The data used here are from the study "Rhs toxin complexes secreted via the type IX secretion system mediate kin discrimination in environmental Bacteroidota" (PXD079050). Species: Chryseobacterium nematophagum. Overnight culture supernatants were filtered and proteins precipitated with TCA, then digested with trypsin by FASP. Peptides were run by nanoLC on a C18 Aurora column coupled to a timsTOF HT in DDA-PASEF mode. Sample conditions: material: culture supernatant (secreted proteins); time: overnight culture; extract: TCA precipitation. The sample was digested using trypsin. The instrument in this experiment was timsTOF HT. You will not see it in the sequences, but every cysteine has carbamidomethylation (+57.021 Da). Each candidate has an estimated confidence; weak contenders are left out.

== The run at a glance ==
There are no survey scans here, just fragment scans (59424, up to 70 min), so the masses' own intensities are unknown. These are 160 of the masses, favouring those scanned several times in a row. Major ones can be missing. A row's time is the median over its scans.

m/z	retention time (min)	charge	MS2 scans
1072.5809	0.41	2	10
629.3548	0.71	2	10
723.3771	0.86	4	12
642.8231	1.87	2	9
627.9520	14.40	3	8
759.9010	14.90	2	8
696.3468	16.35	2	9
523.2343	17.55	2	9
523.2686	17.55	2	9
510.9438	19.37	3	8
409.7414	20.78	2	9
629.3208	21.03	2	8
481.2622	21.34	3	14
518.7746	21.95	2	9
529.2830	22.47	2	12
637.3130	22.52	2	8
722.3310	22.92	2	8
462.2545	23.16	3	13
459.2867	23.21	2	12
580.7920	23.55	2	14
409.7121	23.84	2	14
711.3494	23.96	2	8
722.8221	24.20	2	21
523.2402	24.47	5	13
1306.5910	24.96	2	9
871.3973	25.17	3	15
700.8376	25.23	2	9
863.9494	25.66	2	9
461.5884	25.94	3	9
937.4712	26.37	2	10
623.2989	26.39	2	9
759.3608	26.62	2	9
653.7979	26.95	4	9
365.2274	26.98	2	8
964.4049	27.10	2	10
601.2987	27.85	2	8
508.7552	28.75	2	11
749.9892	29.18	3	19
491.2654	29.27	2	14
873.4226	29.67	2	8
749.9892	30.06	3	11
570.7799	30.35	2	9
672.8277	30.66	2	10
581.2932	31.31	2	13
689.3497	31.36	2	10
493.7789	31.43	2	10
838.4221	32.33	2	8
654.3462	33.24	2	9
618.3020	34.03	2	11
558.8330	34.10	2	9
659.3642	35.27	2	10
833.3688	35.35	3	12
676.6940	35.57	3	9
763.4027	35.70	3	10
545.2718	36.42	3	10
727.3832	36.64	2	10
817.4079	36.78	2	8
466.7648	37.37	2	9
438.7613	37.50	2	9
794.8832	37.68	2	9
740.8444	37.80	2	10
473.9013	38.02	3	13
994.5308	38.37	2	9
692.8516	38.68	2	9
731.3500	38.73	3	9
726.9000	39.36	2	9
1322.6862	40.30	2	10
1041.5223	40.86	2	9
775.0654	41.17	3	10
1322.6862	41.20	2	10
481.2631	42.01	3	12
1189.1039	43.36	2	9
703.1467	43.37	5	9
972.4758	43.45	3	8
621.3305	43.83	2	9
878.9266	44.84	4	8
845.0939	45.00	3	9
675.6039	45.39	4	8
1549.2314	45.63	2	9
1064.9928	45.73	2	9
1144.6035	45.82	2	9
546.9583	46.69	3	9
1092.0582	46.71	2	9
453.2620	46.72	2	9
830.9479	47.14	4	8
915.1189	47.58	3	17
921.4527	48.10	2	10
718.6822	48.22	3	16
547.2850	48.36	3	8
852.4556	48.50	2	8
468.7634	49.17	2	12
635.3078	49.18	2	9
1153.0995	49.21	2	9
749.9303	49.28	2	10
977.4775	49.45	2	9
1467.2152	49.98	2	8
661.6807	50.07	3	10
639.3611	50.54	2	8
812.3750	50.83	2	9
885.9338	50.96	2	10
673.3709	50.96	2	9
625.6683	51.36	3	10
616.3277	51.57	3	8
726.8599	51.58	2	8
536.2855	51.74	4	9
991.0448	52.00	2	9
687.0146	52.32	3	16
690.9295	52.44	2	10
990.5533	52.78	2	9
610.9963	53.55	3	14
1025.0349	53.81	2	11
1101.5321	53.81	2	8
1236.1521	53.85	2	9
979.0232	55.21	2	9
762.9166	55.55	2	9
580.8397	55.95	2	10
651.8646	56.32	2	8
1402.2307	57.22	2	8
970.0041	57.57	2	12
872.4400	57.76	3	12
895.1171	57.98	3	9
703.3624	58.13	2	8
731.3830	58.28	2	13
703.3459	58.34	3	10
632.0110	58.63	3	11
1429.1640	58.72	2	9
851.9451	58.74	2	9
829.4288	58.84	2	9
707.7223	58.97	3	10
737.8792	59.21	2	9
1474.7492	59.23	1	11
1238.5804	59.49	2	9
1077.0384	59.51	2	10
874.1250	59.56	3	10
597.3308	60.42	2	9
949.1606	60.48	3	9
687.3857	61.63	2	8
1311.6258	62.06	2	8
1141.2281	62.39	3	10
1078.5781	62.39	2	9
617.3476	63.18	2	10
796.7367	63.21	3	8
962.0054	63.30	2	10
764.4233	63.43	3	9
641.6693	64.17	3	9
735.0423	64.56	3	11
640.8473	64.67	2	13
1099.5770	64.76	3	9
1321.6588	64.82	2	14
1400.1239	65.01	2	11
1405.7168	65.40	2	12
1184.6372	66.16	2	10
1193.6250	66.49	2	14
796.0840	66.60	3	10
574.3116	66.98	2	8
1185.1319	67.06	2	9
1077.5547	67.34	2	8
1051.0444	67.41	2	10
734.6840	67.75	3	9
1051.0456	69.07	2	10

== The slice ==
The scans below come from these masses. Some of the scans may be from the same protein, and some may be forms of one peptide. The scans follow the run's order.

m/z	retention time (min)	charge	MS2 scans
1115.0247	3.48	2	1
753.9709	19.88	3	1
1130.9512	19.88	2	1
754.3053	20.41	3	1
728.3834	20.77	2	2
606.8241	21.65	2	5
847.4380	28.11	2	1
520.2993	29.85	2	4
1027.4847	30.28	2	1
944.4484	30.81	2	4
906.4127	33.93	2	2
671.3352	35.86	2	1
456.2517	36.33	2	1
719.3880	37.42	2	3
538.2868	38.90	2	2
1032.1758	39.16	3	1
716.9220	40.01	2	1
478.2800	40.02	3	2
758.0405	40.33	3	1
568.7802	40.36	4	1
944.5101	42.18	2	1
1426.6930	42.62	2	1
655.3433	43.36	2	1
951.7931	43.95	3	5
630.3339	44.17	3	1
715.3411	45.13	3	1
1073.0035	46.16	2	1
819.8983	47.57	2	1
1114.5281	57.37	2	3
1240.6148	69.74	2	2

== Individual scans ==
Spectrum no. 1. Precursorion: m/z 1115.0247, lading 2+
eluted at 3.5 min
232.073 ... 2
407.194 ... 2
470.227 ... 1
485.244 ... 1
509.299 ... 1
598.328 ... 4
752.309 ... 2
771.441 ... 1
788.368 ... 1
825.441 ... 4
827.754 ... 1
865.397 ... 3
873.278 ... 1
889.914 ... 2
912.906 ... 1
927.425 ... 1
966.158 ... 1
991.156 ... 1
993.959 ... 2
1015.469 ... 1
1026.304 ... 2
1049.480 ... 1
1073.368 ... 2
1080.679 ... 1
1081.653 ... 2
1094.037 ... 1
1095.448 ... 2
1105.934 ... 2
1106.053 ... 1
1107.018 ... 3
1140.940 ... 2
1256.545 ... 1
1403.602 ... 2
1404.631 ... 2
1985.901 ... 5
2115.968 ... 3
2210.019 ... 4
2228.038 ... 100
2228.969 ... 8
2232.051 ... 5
Peptide candidates:
1. IQENINIFDFELSEEEMK isolated at M+1 (85%)
2. something else (15%)
Explained peaks: y3 at 407.194, b4 at 485.244, b5 at 598.328, y6 at 752.309, b7 at 825.441, y7 at 865.397, y16²⁺ at 993.959, y17-NH3²⁺ at 1049.480, y10 at 1256.545, y11 at 1403.602, parent at 2228.038

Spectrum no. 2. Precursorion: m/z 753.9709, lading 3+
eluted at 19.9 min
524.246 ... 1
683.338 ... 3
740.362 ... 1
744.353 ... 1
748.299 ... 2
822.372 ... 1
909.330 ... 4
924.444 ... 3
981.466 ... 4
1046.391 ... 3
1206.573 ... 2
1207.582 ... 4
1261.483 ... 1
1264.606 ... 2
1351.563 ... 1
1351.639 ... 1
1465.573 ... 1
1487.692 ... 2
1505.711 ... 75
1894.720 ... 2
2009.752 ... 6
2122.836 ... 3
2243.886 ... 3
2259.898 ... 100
Peptide candidates:
1. HLDGNEEGFSQHGDNCAGCR (90%)
Explained peaks: parent-NH3³⁺ at 748.299, y8 at 909.330, y9 at 1046.391, y11 at 1261.483, b12 at 1351.563, y13 at 1465.573, y17 at 1894.720, y18 at 2009.752, y19 at 2122.836, parent at 2259.898

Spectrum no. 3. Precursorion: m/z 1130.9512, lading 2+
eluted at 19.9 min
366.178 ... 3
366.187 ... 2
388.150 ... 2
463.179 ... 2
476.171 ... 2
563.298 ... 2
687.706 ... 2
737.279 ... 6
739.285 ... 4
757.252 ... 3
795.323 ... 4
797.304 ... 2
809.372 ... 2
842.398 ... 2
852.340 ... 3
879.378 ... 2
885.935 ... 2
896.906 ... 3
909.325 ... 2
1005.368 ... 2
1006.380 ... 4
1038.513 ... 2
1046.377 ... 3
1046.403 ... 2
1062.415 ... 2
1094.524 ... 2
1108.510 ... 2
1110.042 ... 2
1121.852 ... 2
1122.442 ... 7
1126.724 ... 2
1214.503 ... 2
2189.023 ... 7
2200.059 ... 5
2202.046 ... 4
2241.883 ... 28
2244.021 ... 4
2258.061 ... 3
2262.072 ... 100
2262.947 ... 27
Peptide candidates:
1. HLDGNEEGFSQHGDNCAGCR isolated at M+1 (90%)
Explained peaks: b3 at 366.178, y6 at 737.279, b7 at 795.323, b8 at 852.340, y8 at 909.325, y18²⁺ at 1005.368, y9 at 1046.377, b11 at 1214.503

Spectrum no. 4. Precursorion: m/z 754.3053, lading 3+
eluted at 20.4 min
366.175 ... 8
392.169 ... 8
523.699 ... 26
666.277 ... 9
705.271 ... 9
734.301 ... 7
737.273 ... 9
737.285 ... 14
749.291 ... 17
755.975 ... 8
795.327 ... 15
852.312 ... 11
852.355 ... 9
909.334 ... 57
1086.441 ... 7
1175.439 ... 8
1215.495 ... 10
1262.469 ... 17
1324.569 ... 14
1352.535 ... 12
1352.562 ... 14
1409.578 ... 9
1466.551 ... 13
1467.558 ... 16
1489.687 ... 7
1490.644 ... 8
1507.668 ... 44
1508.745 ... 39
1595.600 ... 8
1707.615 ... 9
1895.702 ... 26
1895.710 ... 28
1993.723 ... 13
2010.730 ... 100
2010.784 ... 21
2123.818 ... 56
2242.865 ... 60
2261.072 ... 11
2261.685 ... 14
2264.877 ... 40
Peptide candidates:
1. HLDGNEEGFSQHGDNCAGCR isolated at M+1 (90%)
Explained peaks: b3 at 366.175, y3 at 392.169, y9²⁺ at 523.699, b6 at 666.277, y6 at 737.285, b7 at 795.327, y7 at 852.312, b8 at 852.355, y8 at 909.334, b10 at 1086.441

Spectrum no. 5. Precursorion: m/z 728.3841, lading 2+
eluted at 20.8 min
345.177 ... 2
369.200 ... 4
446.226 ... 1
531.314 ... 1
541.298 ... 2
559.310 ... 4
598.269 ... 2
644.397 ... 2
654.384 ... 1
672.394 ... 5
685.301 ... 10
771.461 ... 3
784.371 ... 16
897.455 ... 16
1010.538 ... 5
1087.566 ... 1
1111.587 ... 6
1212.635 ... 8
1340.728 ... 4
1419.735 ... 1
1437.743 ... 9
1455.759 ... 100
Peptide candidates:
1. DKTTLIVSNDHGR (99%)
Explained peaks: b3 at 345.177, y3 at 369.200, b4 at 446.226, a5 at 531.314, b5-H2O at 541.298, b5 at 559.310, y5 at 598.269, a6 at 644.397, b6-H2O at 654.384, b6 at 672.394, y6 at 685.301, b7 at 771.461, y7 at 784.371, y8 at 897.455, y9 at 1010.538, b10 at 1087.566, y10 at 1111.587, y11 at 1212.635, y12 at 1340.728, parent at 1455.759

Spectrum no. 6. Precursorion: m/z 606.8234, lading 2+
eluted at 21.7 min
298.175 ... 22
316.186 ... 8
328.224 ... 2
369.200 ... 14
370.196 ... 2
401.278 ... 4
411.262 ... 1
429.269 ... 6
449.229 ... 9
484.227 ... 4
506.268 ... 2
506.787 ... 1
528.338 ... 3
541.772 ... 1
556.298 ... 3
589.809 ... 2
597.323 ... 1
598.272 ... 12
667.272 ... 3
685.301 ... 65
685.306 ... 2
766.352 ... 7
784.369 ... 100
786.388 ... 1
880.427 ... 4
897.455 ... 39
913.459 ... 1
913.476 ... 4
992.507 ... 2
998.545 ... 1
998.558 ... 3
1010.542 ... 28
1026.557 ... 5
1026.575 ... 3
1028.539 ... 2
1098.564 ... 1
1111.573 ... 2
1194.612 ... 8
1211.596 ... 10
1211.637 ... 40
Against scan 5, the neutral mass is about 243.12 Da lighter. Shared peaks include that scan's y3, y5, y6, y7, y8, y9 and y10. Moved by the same mass: that scan's b5 to 316.186 (b3 here), b6 to 429.269 (b4 here), b7 to 528.338 (b5 here).
Peptide candidates:
1. TTLIVSNDHGR (99%)
Explained peaks: b3-H2O at 298.175, b3 at 316.186, TLI internal at 328.224, y3 at 369.200, a4 at 401.278, b4-H2O at 411.262, b4 at 429.269, y8²⁺ at 449.229, y4 at 484.227, b5 at 528.338, y10²⁺ at 556.298, y5 at 598.272, y6 at 685.301, y7-H2O at 766.352, y7 at 784.369, y8-NH3 at 880.427, y8 at 897.455, y9 at 1010.542, y10 at 1111.573

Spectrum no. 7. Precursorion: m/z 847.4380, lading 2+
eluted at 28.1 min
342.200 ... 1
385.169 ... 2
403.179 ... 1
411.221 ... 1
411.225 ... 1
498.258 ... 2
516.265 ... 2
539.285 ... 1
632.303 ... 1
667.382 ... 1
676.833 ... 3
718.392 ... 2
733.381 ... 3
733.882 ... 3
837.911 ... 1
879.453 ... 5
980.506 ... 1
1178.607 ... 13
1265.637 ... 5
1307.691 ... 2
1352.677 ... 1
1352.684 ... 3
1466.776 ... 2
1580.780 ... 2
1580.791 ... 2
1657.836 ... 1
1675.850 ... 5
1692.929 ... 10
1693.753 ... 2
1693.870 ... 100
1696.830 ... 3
Peptide candidates:
1. LDISSPTTPDKYQTK (99%)
Explained peaks: b3 at 342.200, b4-H2O at 411.225, b5-H2O at 498.258, b5 at 516.265, y4 at 539.285, PDKYQ internal at 632.303, y5 at 667.382, y12²⁺ at 676.833, y13²⁺ at 733.381, y13²⁺ M+1 at 733.882, y7 at 879.453, y8 at 980.506, y10 at 1178.607, y11 at 1265.637, y12 at 1352.677, y14 at 1580.780, parent at 1693.870

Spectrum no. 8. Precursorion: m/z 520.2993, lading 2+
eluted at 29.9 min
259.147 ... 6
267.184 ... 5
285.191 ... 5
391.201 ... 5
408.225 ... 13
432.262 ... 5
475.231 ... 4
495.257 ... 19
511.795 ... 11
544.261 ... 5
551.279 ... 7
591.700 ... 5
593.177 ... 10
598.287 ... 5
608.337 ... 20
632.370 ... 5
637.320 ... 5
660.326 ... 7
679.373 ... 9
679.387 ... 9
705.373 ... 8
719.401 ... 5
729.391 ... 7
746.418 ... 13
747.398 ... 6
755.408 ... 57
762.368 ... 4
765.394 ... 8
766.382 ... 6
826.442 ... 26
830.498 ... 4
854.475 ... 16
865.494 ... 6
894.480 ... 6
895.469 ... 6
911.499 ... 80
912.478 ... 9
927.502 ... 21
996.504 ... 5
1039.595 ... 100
Peptide candidates:
1. KGVFISNFK (99%)
Explained peaks: b3-H2O at 267.184, b3 at 285.191, y3-NH3 at 391.201, y3 at 408.225, b4 at 432.262, y4 at 495.257, parent-NH3²⁺ at 511.795, y5 at 608.337, b6 at 632.370, b7-NH3 at 729.391, b7 at 746.418, y6 at 755.408, y7 at 854.475, y8-NH3 at 894.480, y8 at 911.499, parent at 1039.595
Probably mixed in: ITFKDAAFK [z=2] - y5 at 551.279, y6 at 679.373, b7 at 747.398, y7 at 826.442

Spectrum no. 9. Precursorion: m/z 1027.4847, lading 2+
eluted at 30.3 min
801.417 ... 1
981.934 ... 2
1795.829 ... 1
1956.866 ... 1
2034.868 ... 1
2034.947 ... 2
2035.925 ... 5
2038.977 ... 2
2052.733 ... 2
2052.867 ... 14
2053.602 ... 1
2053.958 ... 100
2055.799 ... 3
Peptide candidates:
1. NKFQPSVDCGINGNGSGFR (60%)
2. something else (40%)
Explained peaks: b7 at 801.417, parent at 2053.958

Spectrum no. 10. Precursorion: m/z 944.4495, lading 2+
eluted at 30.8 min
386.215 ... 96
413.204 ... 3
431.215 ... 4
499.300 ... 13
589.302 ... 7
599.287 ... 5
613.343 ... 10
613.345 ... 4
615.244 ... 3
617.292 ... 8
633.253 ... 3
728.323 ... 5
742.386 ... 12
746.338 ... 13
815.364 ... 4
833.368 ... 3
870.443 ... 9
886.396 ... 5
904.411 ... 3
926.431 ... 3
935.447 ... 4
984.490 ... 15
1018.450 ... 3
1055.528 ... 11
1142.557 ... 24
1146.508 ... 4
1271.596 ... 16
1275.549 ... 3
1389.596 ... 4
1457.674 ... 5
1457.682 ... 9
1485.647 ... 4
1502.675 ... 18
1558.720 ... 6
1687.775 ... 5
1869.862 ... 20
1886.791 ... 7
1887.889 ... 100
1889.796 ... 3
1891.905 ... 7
Peptide candidates:
1. ISETWESANQENIPNR (99%)
Explained peaks: y3 at 386.215, b4-H2O at 413.204, b4 at 431.215, y4 at 499.300, a5 at 589.302, b5-H2O at 599.287, y5 at 613.343, b5 at 617.292, b6-H2O at 728.323, y6 at 742.386, b6 at 746.338, b7-H2O at 815.364, b7 at 833.368, y7 at 870.443, b8-H2O at 886.396, b8 at 904.411, parent-H2O²⁺ at 935.447, y8 at 984.490, b9 at 1018.450, y9 at 1055.528, y10 at 1142.557, b10 at 1146.508, y11 at 1271.596, b11 at 1275.549, b12 at 1389.596, y12 at 1457.674, b13-NH3 at 1485.647, b13 at 1502.675, y13 at 1558.720, y14 at 1687.775, parent at 1887.889

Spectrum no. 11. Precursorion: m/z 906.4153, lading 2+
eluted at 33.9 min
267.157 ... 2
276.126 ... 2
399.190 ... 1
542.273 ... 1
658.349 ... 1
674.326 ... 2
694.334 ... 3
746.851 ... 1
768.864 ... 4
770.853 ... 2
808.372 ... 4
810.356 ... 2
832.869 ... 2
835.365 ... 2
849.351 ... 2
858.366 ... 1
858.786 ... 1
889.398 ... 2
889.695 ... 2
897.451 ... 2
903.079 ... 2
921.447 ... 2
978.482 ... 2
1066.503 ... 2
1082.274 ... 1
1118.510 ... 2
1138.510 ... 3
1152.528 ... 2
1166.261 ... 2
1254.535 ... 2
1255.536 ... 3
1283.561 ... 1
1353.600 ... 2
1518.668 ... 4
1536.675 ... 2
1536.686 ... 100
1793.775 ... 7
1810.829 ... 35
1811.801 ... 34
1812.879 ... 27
Peptide candidates:
1. FQPSVDCGINGNGSGFR (90%)
Explained peaks: PSVD internal at 399.190, b6 at 674.326, y7 at 694.334, y8 at 808.372, y16²⁺ at 832.869, y9 at 921.447, y10 at 978.482, b10 at 1118.510, y11 at 1138.510, y15-H2O at 1518.668, y15 at 1536.686

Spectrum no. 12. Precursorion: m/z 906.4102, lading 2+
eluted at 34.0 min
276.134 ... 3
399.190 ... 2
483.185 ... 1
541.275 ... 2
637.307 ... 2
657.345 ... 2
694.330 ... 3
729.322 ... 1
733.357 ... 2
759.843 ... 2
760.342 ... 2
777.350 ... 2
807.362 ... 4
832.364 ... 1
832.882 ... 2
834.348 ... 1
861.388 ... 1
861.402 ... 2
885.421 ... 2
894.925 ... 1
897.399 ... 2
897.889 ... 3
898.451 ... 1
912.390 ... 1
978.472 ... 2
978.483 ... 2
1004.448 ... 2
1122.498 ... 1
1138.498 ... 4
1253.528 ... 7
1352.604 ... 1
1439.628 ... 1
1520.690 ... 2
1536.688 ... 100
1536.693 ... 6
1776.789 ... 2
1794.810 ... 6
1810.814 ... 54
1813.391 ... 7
Same precursor as scan 11 and at about the same time. The peaks in common include scan 11's y7, y10, y11, y15 and y16²⁺.
Peptide candidates:
1. FQPSVDCGINGNGSGFR (99%)
Explained peaks: b2 at 276.134, PSVD internal at 399.190, b5-H2O at 541.275, y6 at 637.307, y7 at 694.330, y15-H2O²⁺ at 759.843, y15-NH3²⁺ at 760.342, y16²⁺ at 832.882, b7 at 834.348, parent-H2O²⁺ at 897.399, parent-NH3²⁺ at 897.889, y10 at 978.472, b9 at 1004.448, y11 at 1138.498, y12 at 1253.528, y13 at 1352.604, y14 at 1439.628, y15 at 1536.688

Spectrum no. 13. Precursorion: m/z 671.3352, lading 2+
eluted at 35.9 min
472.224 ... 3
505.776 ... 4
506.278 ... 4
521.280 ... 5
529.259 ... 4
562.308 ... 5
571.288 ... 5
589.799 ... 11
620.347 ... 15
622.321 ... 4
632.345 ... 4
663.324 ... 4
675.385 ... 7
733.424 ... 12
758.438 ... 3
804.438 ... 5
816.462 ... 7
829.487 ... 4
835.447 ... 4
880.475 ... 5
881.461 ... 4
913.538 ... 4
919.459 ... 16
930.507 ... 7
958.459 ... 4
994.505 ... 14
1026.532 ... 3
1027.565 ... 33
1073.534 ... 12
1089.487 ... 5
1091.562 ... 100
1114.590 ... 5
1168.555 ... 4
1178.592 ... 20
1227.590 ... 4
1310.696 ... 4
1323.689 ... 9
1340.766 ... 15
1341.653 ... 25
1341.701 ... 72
Peptide candidates:
1. YSPNM[Oxidation]IVM[Oxidation]NLK (99%)
Explained peaks: PNM[Oxidation]I internal at 472.224, y4 at 521.280, PNM[Oxidation]IV internal at 571.288, y10²⁺ at 589.799, y5 at 620.347, y6 at 733.424, y7-CH4SO at 816.462, y7 at 880.475, y8-CH4SO at 930.507, y8 at 994.505, y9-CH4SO at 1027.565, y9 at 1091.562, y10-CH4SO at 1114.590, y10 at 1178.592, parent at 1341.653

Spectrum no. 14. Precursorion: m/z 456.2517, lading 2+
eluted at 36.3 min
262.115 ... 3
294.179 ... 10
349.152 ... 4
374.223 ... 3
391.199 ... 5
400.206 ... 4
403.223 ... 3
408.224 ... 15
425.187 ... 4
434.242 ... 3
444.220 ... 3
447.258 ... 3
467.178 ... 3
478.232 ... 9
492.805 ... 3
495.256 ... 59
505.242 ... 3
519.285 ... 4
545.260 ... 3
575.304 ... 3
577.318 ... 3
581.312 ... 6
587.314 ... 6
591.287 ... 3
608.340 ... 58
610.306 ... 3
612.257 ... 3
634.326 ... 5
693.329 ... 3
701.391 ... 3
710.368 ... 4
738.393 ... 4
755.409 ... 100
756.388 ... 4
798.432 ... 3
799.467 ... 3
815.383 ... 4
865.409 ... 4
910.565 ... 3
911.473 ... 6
Against scan 8, the neutral mass is about 128.10 Da lighter. Recurring here: scan 8's y3, y4, y5 and y6.
Peptide candidates:
1. GVFISNFK (99%)
Explained peaks: y2 at 294.179, SNF internal at 349.152, y3-NH3 at 391.199, y3 at 408.224, VFIS internal at 447.258, y4-NH3 at 478.232, y4 at 495.256, y5 at 608.340, y6 at 755.409

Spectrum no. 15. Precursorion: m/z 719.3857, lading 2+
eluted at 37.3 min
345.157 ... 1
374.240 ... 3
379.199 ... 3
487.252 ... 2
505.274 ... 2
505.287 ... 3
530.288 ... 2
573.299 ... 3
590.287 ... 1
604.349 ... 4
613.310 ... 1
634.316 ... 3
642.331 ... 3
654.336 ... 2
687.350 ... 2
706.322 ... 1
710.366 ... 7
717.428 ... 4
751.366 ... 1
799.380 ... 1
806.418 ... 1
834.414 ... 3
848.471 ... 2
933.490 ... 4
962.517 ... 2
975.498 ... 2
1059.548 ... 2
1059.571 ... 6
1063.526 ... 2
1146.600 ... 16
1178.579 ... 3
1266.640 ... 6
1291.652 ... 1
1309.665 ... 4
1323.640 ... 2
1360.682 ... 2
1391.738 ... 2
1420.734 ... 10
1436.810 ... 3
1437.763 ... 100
Peptide candidates:
1. KYSPNMIVMNLK (99%)
Explained peaks: VMN internal at 345.157, y3 at 374.240, b3 at 379.199, y4 at 505.274, y9²⁺ at 530.288, b5 at 590.287, y5 at 604.349, parent-H2O²⁺ at 710.366, y6 at 717.428, a7 at 806.418, b7 at 834.414, y7 at 848.471, b8 at 933.490, y8 at 962.517, y9 at 1059.571, y10 at 1146.600, b10 at 1178.579, b11 at 1291.652, y11 at 1309.665, parent at 1437.763

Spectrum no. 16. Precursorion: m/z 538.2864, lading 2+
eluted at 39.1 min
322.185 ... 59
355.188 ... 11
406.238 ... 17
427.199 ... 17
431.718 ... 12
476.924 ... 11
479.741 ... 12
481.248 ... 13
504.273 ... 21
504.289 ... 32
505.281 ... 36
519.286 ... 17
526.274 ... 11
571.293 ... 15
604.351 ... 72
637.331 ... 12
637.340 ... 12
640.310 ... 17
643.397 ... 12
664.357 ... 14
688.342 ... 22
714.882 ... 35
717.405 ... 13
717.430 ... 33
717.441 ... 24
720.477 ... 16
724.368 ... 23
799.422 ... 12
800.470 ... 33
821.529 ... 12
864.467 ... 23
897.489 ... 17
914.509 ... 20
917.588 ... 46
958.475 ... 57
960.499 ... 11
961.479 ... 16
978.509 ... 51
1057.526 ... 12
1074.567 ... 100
Compared with scan 15, this peptide measures about 362.20 Da lighter. Recurring here: scan 15's y4, y5 and y6. Shifted by that mass: scan 15's b8 to 571.293 (b5 here).
Peptide candidates:
1. PNM[Oxidation]IVMNLK (99%)
Explained peaks: y8-NH3²⁺ at 481.248, y4 at 505.281, b5 at 571.293, y5 at 604.351, y6 at 717.430, y7-CH4SO at 800.470, y7 at 864.467, y8-CH4SO at 914.509, y8-NH3 at 961.479, y8 at 978.509

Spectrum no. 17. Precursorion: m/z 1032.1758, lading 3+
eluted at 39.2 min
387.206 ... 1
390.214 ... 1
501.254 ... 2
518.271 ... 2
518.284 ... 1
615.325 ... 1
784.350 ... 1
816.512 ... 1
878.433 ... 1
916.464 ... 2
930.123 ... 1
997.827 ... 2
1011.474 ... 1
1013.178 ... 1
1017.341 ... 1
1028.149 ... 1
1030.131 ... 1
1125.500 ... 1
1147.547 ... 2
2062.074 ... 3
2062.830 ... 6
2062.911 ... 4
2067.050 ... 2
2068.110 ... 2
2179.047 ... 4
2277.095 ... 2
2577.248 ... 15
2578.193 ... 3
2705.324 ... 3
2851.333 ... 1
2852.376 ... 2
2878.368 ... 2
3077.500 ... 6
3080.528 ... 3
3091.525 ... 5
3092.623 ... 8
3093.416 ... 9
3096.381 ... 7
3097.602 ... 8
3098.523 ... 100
Peptide candidates:
1. NKFQPSVDCGINGNGSGFREDAVTVLNAK (60%)
2. something else (40%)
Explained peaks: b3 at 390.214, b4-NH3 at 501.254, b4 at 518.271, b5 at 615.325, b8 at 916.464, y22²⁺ at 1147.547, y21 at 2179.047, y22-NH3 at 2277.095, y25 at 2577.248, y26 at 2705.324, y27 at 2852.376

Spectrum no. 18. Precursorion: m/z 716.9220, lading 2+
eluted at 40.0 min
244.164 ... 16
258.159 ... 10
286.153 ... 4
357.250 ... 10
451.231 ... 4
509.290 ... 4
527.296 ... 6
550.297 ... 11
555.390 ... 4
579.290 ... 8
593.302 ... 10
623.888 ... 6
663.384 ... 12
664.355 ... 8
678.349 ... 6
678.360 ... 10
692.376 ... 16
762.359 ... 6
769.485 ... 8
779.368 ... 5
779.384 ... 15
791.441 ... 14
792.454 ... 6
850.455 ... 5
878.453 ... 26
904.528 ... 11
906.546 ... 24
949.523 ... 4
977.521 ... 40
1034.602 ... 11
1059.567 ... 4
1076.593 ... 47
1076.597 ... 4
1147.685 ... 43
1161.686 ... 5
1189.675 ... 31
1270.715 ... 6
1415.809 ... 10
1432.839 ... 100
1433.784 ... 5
Peptide candidates:
1. WVIQHDVVVIPK (99%)
Explained peaks: y2 at 244.164, a2 at 258.159, b2 at 286.153, y3 at 357.250, HDVV internal at 451.231, b4-H2O at 509.290, b4 at 527.296, y5 at 555.390, y11²⁺ at 623.888, b5 at 664.355, b6-NH3 at 762.359, y7 at 769.485, b6 at 779.384, a7 at 850.455, b7 at 878.453, y8 at 906.546, a8 at 949.523, b8 at 977.521, y9 at 1034.602, b9-NH3 at 1059.567, b9 at 1076.593, y10 at 1147.685, a10 at 1161.686, b10 at 1189.675, parent at 1432.839

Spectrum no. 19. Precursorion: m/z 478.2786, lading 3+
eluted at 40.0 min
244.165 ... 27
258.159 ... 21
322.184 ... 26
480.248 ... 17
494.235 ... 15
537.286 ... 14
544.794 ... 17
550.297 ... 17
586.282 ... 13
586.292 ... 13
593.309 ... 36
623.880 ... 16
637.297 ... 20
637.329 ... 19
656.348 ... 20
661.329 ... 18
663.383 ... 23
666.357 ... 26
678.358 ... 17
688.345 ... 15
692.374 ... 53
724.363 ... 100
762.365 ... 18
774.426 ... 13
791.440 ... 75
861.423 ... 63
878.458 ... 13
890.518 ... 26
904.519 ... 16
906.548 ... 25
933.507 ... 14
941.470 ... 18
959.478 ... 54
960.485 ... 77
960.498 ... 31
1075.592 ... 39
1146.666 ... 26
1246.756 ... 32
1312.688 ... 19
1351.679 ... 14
Same neutral mass as scan 18, in a different charge state and at about the same time. Shared peaks include scan 18's b7, y2, y8 and y11²⁺.
Peptide candidates:
1. WVIQHDVVVIPK (90%)
Explained peaks: y2 at 244.165, a2 at 258.159, IQHD internal at 494.235, y11²⁺ at 623.880, b6-NH3 at 762.365, b7-NH3 at 861.423, b7 at 878.458, y8 at 906.548, b8-NH3 at 960.498, y11 at 1246.756

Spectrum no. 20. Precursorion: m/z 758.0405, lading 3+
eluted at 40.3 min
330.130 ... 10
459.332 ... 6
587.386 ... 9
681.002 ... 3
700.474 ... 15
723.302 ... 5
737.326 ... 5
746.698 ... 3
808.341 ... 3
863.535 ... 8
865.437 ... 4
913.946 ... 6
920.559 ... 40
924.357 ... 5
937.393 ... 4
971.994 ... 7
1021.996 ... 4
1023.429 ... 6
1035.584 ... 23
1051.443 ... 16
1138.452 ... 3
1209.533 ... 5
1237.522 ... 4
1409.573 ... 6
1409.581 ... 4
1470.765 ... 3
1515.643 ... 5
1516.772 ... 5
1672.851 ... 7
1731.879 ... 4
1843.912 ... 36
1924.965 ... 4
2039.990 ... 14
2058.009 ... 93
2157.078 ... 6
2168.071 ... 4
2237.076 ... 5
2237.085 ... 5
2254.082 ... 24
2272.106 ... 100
Peptide candidates:
1. DVDVNGHAENWDGYLQAIKK (99%)
Explained peaks: b3 at 330.130, y4 at 459.332, y5 at 587.386, y6 at 700.474, b7 at 737.326, y7 at 863.535, y15²⁺ at 865.437, y16-NH3²⁺ at 913.946, y8 at 920.559, b9 at 937.393, y17²⁺ at 971.994, y9 at 1035.584, b10 at 1051.443, a11 at 1209.533, b11 at 1237.522, b13 at 1409.573, y14 at 1672.851, y16 at 1843.912, y17-H2O at 1924.965, y18-H2O at 2039.990, y18 at 2058.009, y19 at 2157.078, parent at 2272.106

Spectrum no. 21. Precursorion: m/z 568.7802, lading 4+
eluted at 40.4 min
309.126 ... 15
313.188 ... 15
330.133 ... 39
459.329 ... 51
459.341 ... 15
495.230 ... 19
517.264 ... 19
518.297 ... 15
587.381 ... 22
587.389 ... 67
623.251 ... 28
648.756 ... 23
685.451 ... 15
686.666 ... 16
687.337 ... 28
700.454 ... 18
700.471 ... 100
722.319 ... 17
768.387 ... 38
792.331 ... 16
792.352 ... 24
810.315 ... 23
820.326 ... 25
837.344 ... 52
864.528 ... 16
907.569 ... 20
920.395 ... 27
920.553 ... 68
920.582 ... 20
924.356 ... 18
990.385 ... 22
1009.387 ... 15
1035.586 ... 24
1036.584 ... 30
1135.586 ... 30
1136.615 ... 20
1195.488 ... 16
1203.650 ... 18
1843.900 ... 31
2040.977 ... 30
The same neutral mass as scan 20, at another charge and at about the same time. Shared peaks include that scan's b3, y4, y5, y6, y8, y9 and y16.
Peptide candidates:
1. DVDVNGHAENWDGYLQAIKK (90%)
Explained peaks: LQA internal at 313.188, b3 at 330.133, y4 at 459.329, y9²⁺ at 518.297, y5 at 587.389, y18³⁺ at 686.666, y6 at 700.471, y13²⁺ at 768.387, y8 at 920.553, y9 at 1035.586, y9 M+1 at 1036.584, y10-H2O at 1203.650, y16 at 1843.900, y18-NH3 at 2040.977

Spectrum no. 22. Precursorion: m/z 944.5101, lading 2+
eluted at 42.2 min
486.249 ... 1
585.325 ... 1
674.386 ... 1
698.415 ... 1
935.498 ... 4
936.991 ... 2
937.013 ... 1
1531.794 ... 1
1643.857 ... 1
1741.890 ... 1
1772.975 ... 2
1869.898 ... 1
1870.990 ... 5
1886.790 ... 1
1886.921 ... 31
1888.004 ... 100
Peptide candidates:
1. DKLEVLNNCKLDLWK (90%)
Explained peaks: b4 at 486.249, b5 at 585.325, y5 at 674.386, b6 at 698.415, parent-H2O²⁺ at 935.498, y12 at 1531.794, b14 at 1741.890, y14 at 1772.975, parent at 1888.004

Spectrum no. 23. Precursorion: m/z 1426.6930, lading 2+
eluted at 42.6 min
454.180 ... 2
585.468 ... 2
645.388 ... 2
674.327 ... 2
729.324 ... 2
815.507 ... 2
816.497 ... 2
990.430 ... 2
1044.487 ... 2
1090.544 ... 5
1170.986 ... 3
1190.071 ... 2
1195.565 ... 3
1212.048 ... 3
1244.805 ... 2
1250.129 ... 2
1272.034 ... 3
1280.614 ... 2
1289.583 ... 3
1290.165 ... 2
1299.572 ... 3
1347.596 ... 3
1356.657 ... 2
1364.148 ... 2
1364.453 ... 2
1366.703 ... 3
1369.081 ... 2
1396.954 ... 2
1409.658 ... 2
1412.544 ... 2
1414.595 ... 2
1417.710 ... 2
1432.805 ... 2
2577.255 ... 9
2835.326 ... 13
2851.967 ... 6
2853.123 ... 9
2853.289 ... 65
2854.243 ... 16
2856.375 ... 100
Peptide candidates:
1. FQPSVDCGINGNGSGFREDAVTVLNAK (60%)
2. something else (40%)
Explained peaks: y6 at 645.388, b6 at 674.327, y8 at 815.507, b23-H2O²⁺ at 1195.565, y25-NH3²⁺ at 1280.614, b12 at 1289.583, parent-H2O²⁺ at 1417.710, y25 at 2577.255

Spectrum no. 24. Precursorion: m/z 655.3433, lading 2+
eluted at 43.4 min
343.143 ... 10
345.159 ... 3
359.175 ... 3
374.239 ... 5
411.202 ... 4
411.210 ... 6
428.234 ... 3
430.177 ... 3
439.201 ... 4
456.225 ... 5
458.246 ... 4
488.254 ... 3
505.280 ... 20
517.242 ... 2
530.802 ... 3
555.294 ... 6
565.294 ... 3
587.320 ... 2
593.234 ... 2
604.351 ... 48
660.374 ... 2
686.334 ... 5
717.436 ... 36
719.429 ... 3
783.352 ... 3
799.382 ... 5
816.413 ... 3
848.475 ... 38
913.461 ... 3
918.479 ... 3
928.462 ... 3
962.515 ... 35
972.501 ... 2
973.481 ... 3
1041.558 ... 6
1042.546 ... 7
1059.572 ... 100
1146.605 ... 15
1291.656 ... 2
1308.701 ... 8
Compared with scan 13, the neutral mass is about 31.98 Da lighter. Shifted by that mass: scan 13's y7 to 848.475, y8 to 962.515, y9 to 1059.572, y10 to 1146.605.
Peptide candidates:
1. YSPNMIVMNLK (99%)
Explained peaks: PNM internal at 343.143, VMN internal at 345.159, NMI internal at 359.175, y3 at 374.239, SPNM internal at 430.177, PNMI internal at 456.225, NMIV internal at 458.246, y4-NH3 at 488.254, y4 at 505.280, PNMIV internal at 555.294, y10-NH3²⁺ at 565.294, y5-NH3 at 587.320, b5 at 593.234, y5 at 604.351, PNMIVM internal at 686.334, y6 at 717.436, y7 at 848.475, y8 at 962.515, y9-NH3 at 1042.546, y9 at 1059.572, y10 at 1146.605

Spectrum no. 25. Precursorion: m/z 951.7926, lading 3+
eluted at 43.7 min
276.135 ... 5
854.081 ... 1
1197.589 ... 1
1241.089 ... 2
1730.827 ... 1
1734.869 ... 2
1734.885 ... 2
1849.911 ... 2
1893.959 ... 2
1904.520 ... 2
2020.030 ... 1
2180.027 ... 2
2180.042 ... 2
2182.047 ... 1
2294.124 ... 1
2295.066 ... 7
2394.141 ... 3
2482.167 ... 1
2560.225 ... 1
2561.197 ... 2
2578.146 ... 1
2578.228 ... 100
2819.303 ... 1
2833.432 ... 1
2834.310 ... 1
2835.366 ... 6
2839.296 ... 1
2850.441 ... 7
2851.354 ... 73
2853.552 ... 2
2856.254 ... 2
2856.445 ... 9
Relative to scan 11, the neutral mass is about 1041.54 Da heavier. Moved by the same mass: scan 11's y8 to 1849.911 (y18 here), y10 to 2020.030 (y20 here), y11 to 2180.042 (y21 here), y15 to 2578.228 (y25 here).
Peptide candidates:
1. FQPSVDCGIN[Deamidated]GNGSGFREDAVTVLNAK (75%)
2. FQPSVDCGINGN[Deamidated]GSGFREDAVTVLNAK (10%)
3. something else (15%)
Explained peaks for the leading candidate: b2 at 276.135, y24²⁺ at 1241.089, y17 at 1734.869, y18 at 1849.911, y20 at 2020.030, y21 at 2180.042, y22 at 2295.066, y23 at 2394.141, y25-H2O at 2560.225, y25-NH3 at 2561.197, y25 at 2578.228

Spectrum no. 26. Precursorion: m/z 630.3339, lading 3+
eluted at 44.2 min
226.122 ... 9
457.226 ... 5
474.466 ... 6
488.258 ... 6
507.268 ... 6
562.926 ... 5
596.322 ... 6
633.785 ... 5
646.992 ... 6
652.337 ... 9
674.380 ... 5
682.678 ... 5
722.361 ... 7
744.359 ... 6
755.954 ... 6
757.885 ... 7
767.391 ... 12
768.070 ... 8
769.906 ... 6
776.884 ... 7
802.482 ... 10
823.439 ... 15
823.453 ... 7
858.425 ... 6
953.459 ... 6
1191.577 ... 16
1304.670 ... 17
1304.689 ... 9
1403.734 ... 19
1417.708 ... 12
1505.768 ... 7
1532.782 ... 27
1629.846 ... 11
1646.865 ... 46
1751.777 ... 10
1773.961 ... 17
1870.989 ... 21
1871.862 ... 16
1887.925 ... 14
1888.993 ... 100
Against scan 22, this peptide measures about 0.97 Da heavier. Recurring here: that scan's y5. Moved by the same mass: scan 22's y12 to 1532.782, y14 to 1773.961.
Peptide candidates:
1. DKLEVLN[Deamidated]NCKLDLWK (65%)
2. DKLEVLNN[Deamidated]CKLDLWK (35%)
Explained peaks for the leading candidate: b2-H2O at 226.122, EVLN[Deamidated] internal at 457.226, y5 at 674.380, b12²⁺ at 722.361, y12-H2O²⁺ at 757.885, b13-H2O²⁺ at 769.906, y6 at 802.482, y13²⁺ at 823.439, y9 at 1191.577, y10 at 1304.670, y11 at 1403.734, y12 at 1532.782, y14 at 1773.961, parent at 1888.993

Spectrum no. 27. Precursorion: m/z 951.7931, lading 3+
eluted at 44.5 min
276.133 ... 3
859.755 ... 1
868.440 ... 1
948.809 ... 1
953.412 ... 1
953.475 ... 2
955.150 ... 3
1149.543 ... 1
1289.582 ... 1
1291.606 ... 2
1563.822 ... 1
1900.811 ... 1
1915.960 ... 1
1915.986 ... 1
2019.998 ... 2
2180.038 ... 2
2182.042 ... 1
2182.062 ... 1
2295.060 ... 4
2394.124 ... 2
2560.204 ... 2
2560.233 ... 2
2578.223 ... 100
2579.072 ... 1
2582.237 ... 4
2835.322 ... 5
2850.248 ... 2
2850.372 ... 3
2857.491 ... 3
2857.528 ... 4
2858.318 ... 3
Compared with scan 11, this peptide measures about 1041.54 Da heavier. Moved by the same mass: scan 11's y10 to 2019.998 (y20 here), y11 to 2180.038 (y21 here), y15 to 2578.223 (y25 here).
Peptide candidates:
1. FQPSVDCGINGN[Deamidated]GSGFREDAVTVLNAK (70%)
2. FQPSVDCGIN[Deamidated]GNGSGFREDAVTVLNAK (10%)
3. something else (20%)
Explained peaks for the leading candidate: b2 at 276.133, y17²⁺ at 868.440, b18-H2O²⁺ at 953.412, y15 at 1563.822, y20 at 2019.998, y21 at 2180.038, y22 at 2295.060, y23 at 2394.124, y25-H2O at 2560.204, y25 at 2578.223

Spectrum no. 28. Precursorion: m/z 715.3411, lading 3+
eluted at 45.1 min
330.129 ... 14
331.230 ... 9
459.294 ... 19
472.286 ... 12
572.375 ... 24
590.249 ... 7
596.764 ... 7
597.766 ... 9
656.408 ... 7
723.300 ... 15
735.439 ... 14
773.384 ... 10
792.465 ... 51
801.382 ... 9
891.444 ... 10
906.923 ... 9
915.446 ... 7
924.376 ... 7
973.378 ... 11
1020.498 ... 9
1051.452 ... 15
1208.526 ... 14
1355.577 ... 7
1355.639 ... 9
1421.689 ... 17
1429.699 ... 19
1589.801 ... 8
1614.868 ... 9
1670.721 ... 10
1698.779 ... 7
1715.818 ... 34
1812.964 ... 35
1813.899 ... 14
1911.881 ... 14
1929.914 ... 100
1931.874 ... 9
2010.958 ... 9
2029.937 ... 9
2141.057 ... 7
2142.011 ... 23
Relative to scan 21, the neutral mass is about 128.09 Da lighter. The peaks in common include that scan's b3. Moved by the same mass: scan 21's y4 to 331.230 (y3 here), y5 to 459.294 (y4 here), y6 to 572.375 (y5 here), y8 to 792.465 (y7 here), y16 to 1715.818 (y15 here).
Peptide candidates:
1. DVDVNGHAENWDGYLQAIK (99%)
Explained peaks: b3 at 330.129, y3 at 331.230, y4 at 459.294, y5 at 572.375, y6 at 735.439, y7 at 792.465, y14²⁺ at 801.382, b10 at 1051.452, y15-NH3 at 1698.779, y15 at 1715.818, y17-H2O at 1911.881, y17 at 1929.914, y18-H2O at 2010.958

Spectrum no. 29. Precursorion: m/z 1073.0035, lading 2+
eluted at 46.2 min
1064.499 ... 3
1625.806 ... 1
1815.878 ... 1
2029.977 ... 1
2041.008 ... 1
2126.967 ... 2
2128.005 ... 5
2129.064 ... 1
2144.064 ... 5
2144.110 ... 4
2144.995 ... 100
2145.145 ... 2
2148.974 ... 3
Peptide candidates:
1. DVDVN[Deamidated]GHAENWDGYLQAIK (25%)
2. DVDVNGHAENWDGYLQ[Deamidated]AIK (5%)
3. something else (70%)
Explained peaks for the leading candidate: parent-NH3²⁺ at 1064.499, y16 at 1815.878, y18 at 2029.977, parent at 2144.995

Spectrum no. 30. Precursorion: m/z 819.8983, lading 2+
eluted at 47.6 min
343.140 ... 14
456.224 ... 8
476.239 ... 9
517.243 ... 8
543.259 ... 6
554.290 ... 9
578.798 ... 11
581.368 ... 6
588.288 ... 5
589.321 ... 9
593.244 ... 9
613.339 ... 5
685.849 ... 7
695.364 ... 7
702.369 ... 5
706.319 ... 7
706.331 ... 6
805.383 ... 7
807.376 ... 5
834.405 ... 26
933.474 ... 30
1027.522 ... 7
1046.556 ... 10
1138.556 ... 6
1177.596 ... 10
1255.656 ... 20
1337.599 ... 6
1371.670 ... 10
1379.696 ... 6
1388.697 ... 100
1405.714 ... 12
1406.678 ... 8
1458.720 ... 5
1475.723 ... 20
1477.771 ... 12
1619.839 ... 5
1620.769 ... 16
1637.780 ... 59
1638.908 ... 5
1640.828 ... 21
Compared with scan 24, the neutral mass is about 329.11 Da heavier. Recurring here: that scan's b5. Moved by the same mass: scan 24's y4 to 834.405 (y7 here), y5 to 933.474 (y8 here), y6 to 1046.556 (y9 here), y7 to 1177.596 (y10 here), y9 to 1388.697 (y12 here).
Peptide candidates:
1. YSPNMIVMNLKDVD (99%)
Explained peaks: y4 at 476.239, y5 at 589.321, b5 at 593.244, y12-H2O²⁺ at 685.849, b6 at 706.319, b7 at 805.383, y7 at 834.405, y8 at 933.474, y9 at 1046.556, y10 at 1177.596, y12-NH3 at 1371.670, y12 at 1388.697, b12 at 1406.678, y13 at 1475.723

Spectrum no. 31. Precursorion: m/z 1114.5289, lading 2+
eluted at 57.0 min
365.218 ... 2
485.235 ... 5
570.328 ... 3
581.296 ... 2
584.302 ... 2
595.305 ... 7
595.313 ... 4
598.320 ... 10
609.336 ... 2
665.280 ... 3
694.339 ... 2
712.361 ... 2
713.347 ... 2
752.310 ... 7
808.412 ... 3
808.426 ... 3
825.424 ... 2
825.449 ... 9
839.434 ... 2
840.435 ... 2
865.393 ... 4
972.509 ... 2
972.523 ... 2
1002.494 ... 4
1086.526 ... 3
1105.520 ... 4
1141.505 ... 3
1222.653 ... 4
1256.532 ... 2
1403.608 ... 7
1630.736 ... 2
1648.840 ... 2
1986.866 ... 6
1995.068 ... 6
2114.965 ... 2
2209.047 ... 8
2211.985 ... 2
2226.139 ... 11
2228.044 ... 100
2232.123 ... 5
Peptide candidates:
1. IQENINIFDFELSEEEMK (99%)
Explained peaks: b4 at 485.235, a5 at 570.328, b5-NH3 at 581.296, b5 at 598.320, y5 at 665.280, b6-H2O at 694.339, b6 at 712.361, y6 at 752.310, b7-NH3 at 808.426, b7 at 825.449, y7 at 865.393, b8 at 972.509, parent-H2O²⁺ at 1105.520, y9 at 1141.505, y10 at 1256.532, y11 at 1403.608, y13 at 1630.736, y16 at 1986.866, y17 at 2114.965, parent at 2228.044

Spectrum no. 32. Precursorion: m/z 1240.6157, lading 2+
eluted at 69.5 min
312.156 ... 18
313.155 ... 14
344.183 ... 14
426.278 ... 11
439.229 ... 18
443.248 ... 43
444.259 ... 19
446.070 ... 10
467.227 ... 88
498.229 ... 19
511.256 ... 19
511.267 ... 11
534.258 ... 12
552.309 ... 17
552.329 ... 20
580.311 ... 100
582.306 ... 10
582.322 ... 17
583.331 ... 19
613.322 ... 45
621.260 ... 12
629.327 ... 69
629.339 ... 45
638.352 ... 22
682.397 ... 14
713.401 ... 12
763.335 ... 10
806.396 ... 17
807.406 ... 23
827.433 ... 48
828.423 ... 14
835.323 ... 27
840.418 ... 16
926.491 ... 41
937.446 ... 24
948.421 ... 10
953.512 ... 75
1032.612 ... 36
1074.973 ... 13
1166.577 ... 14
Peptide candidates:
1. [Gln->pyro-Glu]-QINQLPEMGFSGELPNIWPDVI (90%)
Explained peaks: PDV internal at 312.156, a4 at 439.229, y4 at 443.248, b4 at 467.227, PNIW internal at 511.267, b5 at 580.311, y5 at 629.327, b7 at 806.396, b8 at 937.446, y8 at 953.512

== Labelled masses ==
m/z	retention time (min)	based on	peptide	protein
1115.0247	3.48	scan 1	IQENINIFDFELSEEEMK isolated at M+1	Aldo/keto reductase (A0A3M7LCY4)
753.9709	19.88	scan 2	HLDGNEEGFSQHGDNCAGCR	Sulfatase (A0A3M7LBF3)
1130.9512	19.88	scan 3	HLDGNEEGFSQHGDNCAGCR isolated at M+1	Sulfatase (A0A3M7LBF3)
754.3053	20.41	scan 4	HLDGNEEGFSQHGDNCAGCR isolated at M+1	Sulfatase (A0A3M7LBF3)
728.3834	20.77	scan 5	DKTTLIVSNDHGR	Sulfatase (A0A3M7LBF3)
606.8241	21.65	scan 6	TTLIVSNDHGR	Sulfatase (A0A3M7LBF3)
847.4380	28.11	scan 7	LDISSPTTPDKYQTK	Sulfatase (A0A3M7LBF3)
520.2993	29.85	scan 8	KGVFISNFK	Sulfatase (A0A3M7LBF3)
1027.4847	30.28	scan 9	NKFQPSVDCGINGNGSGFR (uncertain)	Sulfatase (A0A3M7LBF3), if the peptide is right
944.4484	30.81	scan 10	ISETWESANQENIPNR	Sulfatase (A0A3M7LBF3)
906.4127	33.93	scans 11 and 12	FQPSVDCGINGNGSGFR	Sulfatase (A0A3M7LBF3)
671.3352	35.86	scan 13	YSPNM[Oxidation]IVM[Oxidation]NLK	Sulfatase (A0A3M7LBF3)
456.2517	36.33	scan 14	GVFISNFK	Sulfatase (A0A3M7LBF3)
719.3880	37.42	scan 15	KYSPNMIVMNLK	Sulfatase (A0A3M7LBF3)
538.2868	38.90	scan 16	PNM[Oxidation]IVMNLK	Sulfatase (A0A3M7LBF3)
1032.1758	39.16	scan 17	NKFQPSVDCGINGNGSGFREDAVTVLNAK (uncertain)	Sulfatase (A0A3M7LBF3), if the peptide is right
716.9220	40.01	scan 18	WVIQHDVVVIPK	Aldo/keto reductase (A0A3M7LCY4)
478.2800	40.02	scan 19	WVIQHDVVVIPK	Aldo/keto reductase (A0A3M7LCY4)
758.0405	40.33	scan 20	DVDVNGHAENWDGYLQAIKK	Sulfatase (A0A3M7LBF3)
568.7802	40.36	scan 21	DVDVNGHAENWDGYLQAIKK	Sulfatase (A0A3M7LBF3)
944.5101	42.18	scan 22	DKLEVLNNCKLDLWK	Sulfatase (A0A3M7LBF3)
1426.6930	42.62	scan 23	FQPSVDCGINGNGSGFREDAVTVLNAK (uncertain)	Sulfatase (A0A3M7LBF3), if the peptide is right
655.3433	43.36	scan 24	YSPNMIVMNLK	Sulfatase (A0A3M7LBF3)
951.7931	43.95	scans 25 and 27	FQPSVDCGIN[Deamidated]GNGSGFREDAVTVLNAK (site uncertain)	Sulfatase (A0A3M7LBF3)
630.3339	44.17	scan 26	DKLEVLN[Deamidated]NCKLDLWK (site uncertain)	Sulfatase (A0A3M7LBF3)
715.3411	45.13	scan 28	DVDVNGHAENWDGYLQAIK	Sulfatase (A0A3M7LBF3)
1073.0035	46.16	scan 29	DVDVN[Deamidated]GHAENWDGYLQAIK (only a guess)	Sulfatase (A0A3M7LBF3), if the peptide is right
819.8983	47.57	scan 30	YSPNMIVMNLKDVD	Sulfatase (A0A3M7LBF3)
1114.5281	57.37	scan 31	IQENINIFDFELSEEEMK	Aldo/keto reductase (A0A3M7LCY4)
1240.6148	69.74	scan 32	[Gln->pyro-Glu]-QINQLPEMGFSGELPNIWPDVI	Aldo/keto reductase (A0A3M7LCY4)

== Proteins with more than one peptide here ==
- Scans 1, 18, 19, 31 and 32: 3 peptides of Aldo/keto reductase (D1632_09640, A0A3M7LCY4). These scans cover residues 223-234 and 241-280 of its 280 residues.
- Scans 2, 3, 4, 5, 6, 7, 8, 10, 11, 12, 13, 14, 15, 16, 20, 21, 22, 24, 25, 26, 28 and 30: 16 peptides of Sulfatase (D1632_07005, A0A3M7LBF3). These scans cover residues 24-38, 50-65, 71-79, 136-150, 153-179, 184-215 and 235-267 of its 319 residues. Scans 9, 17, 23, 27 and 29 may belong here too.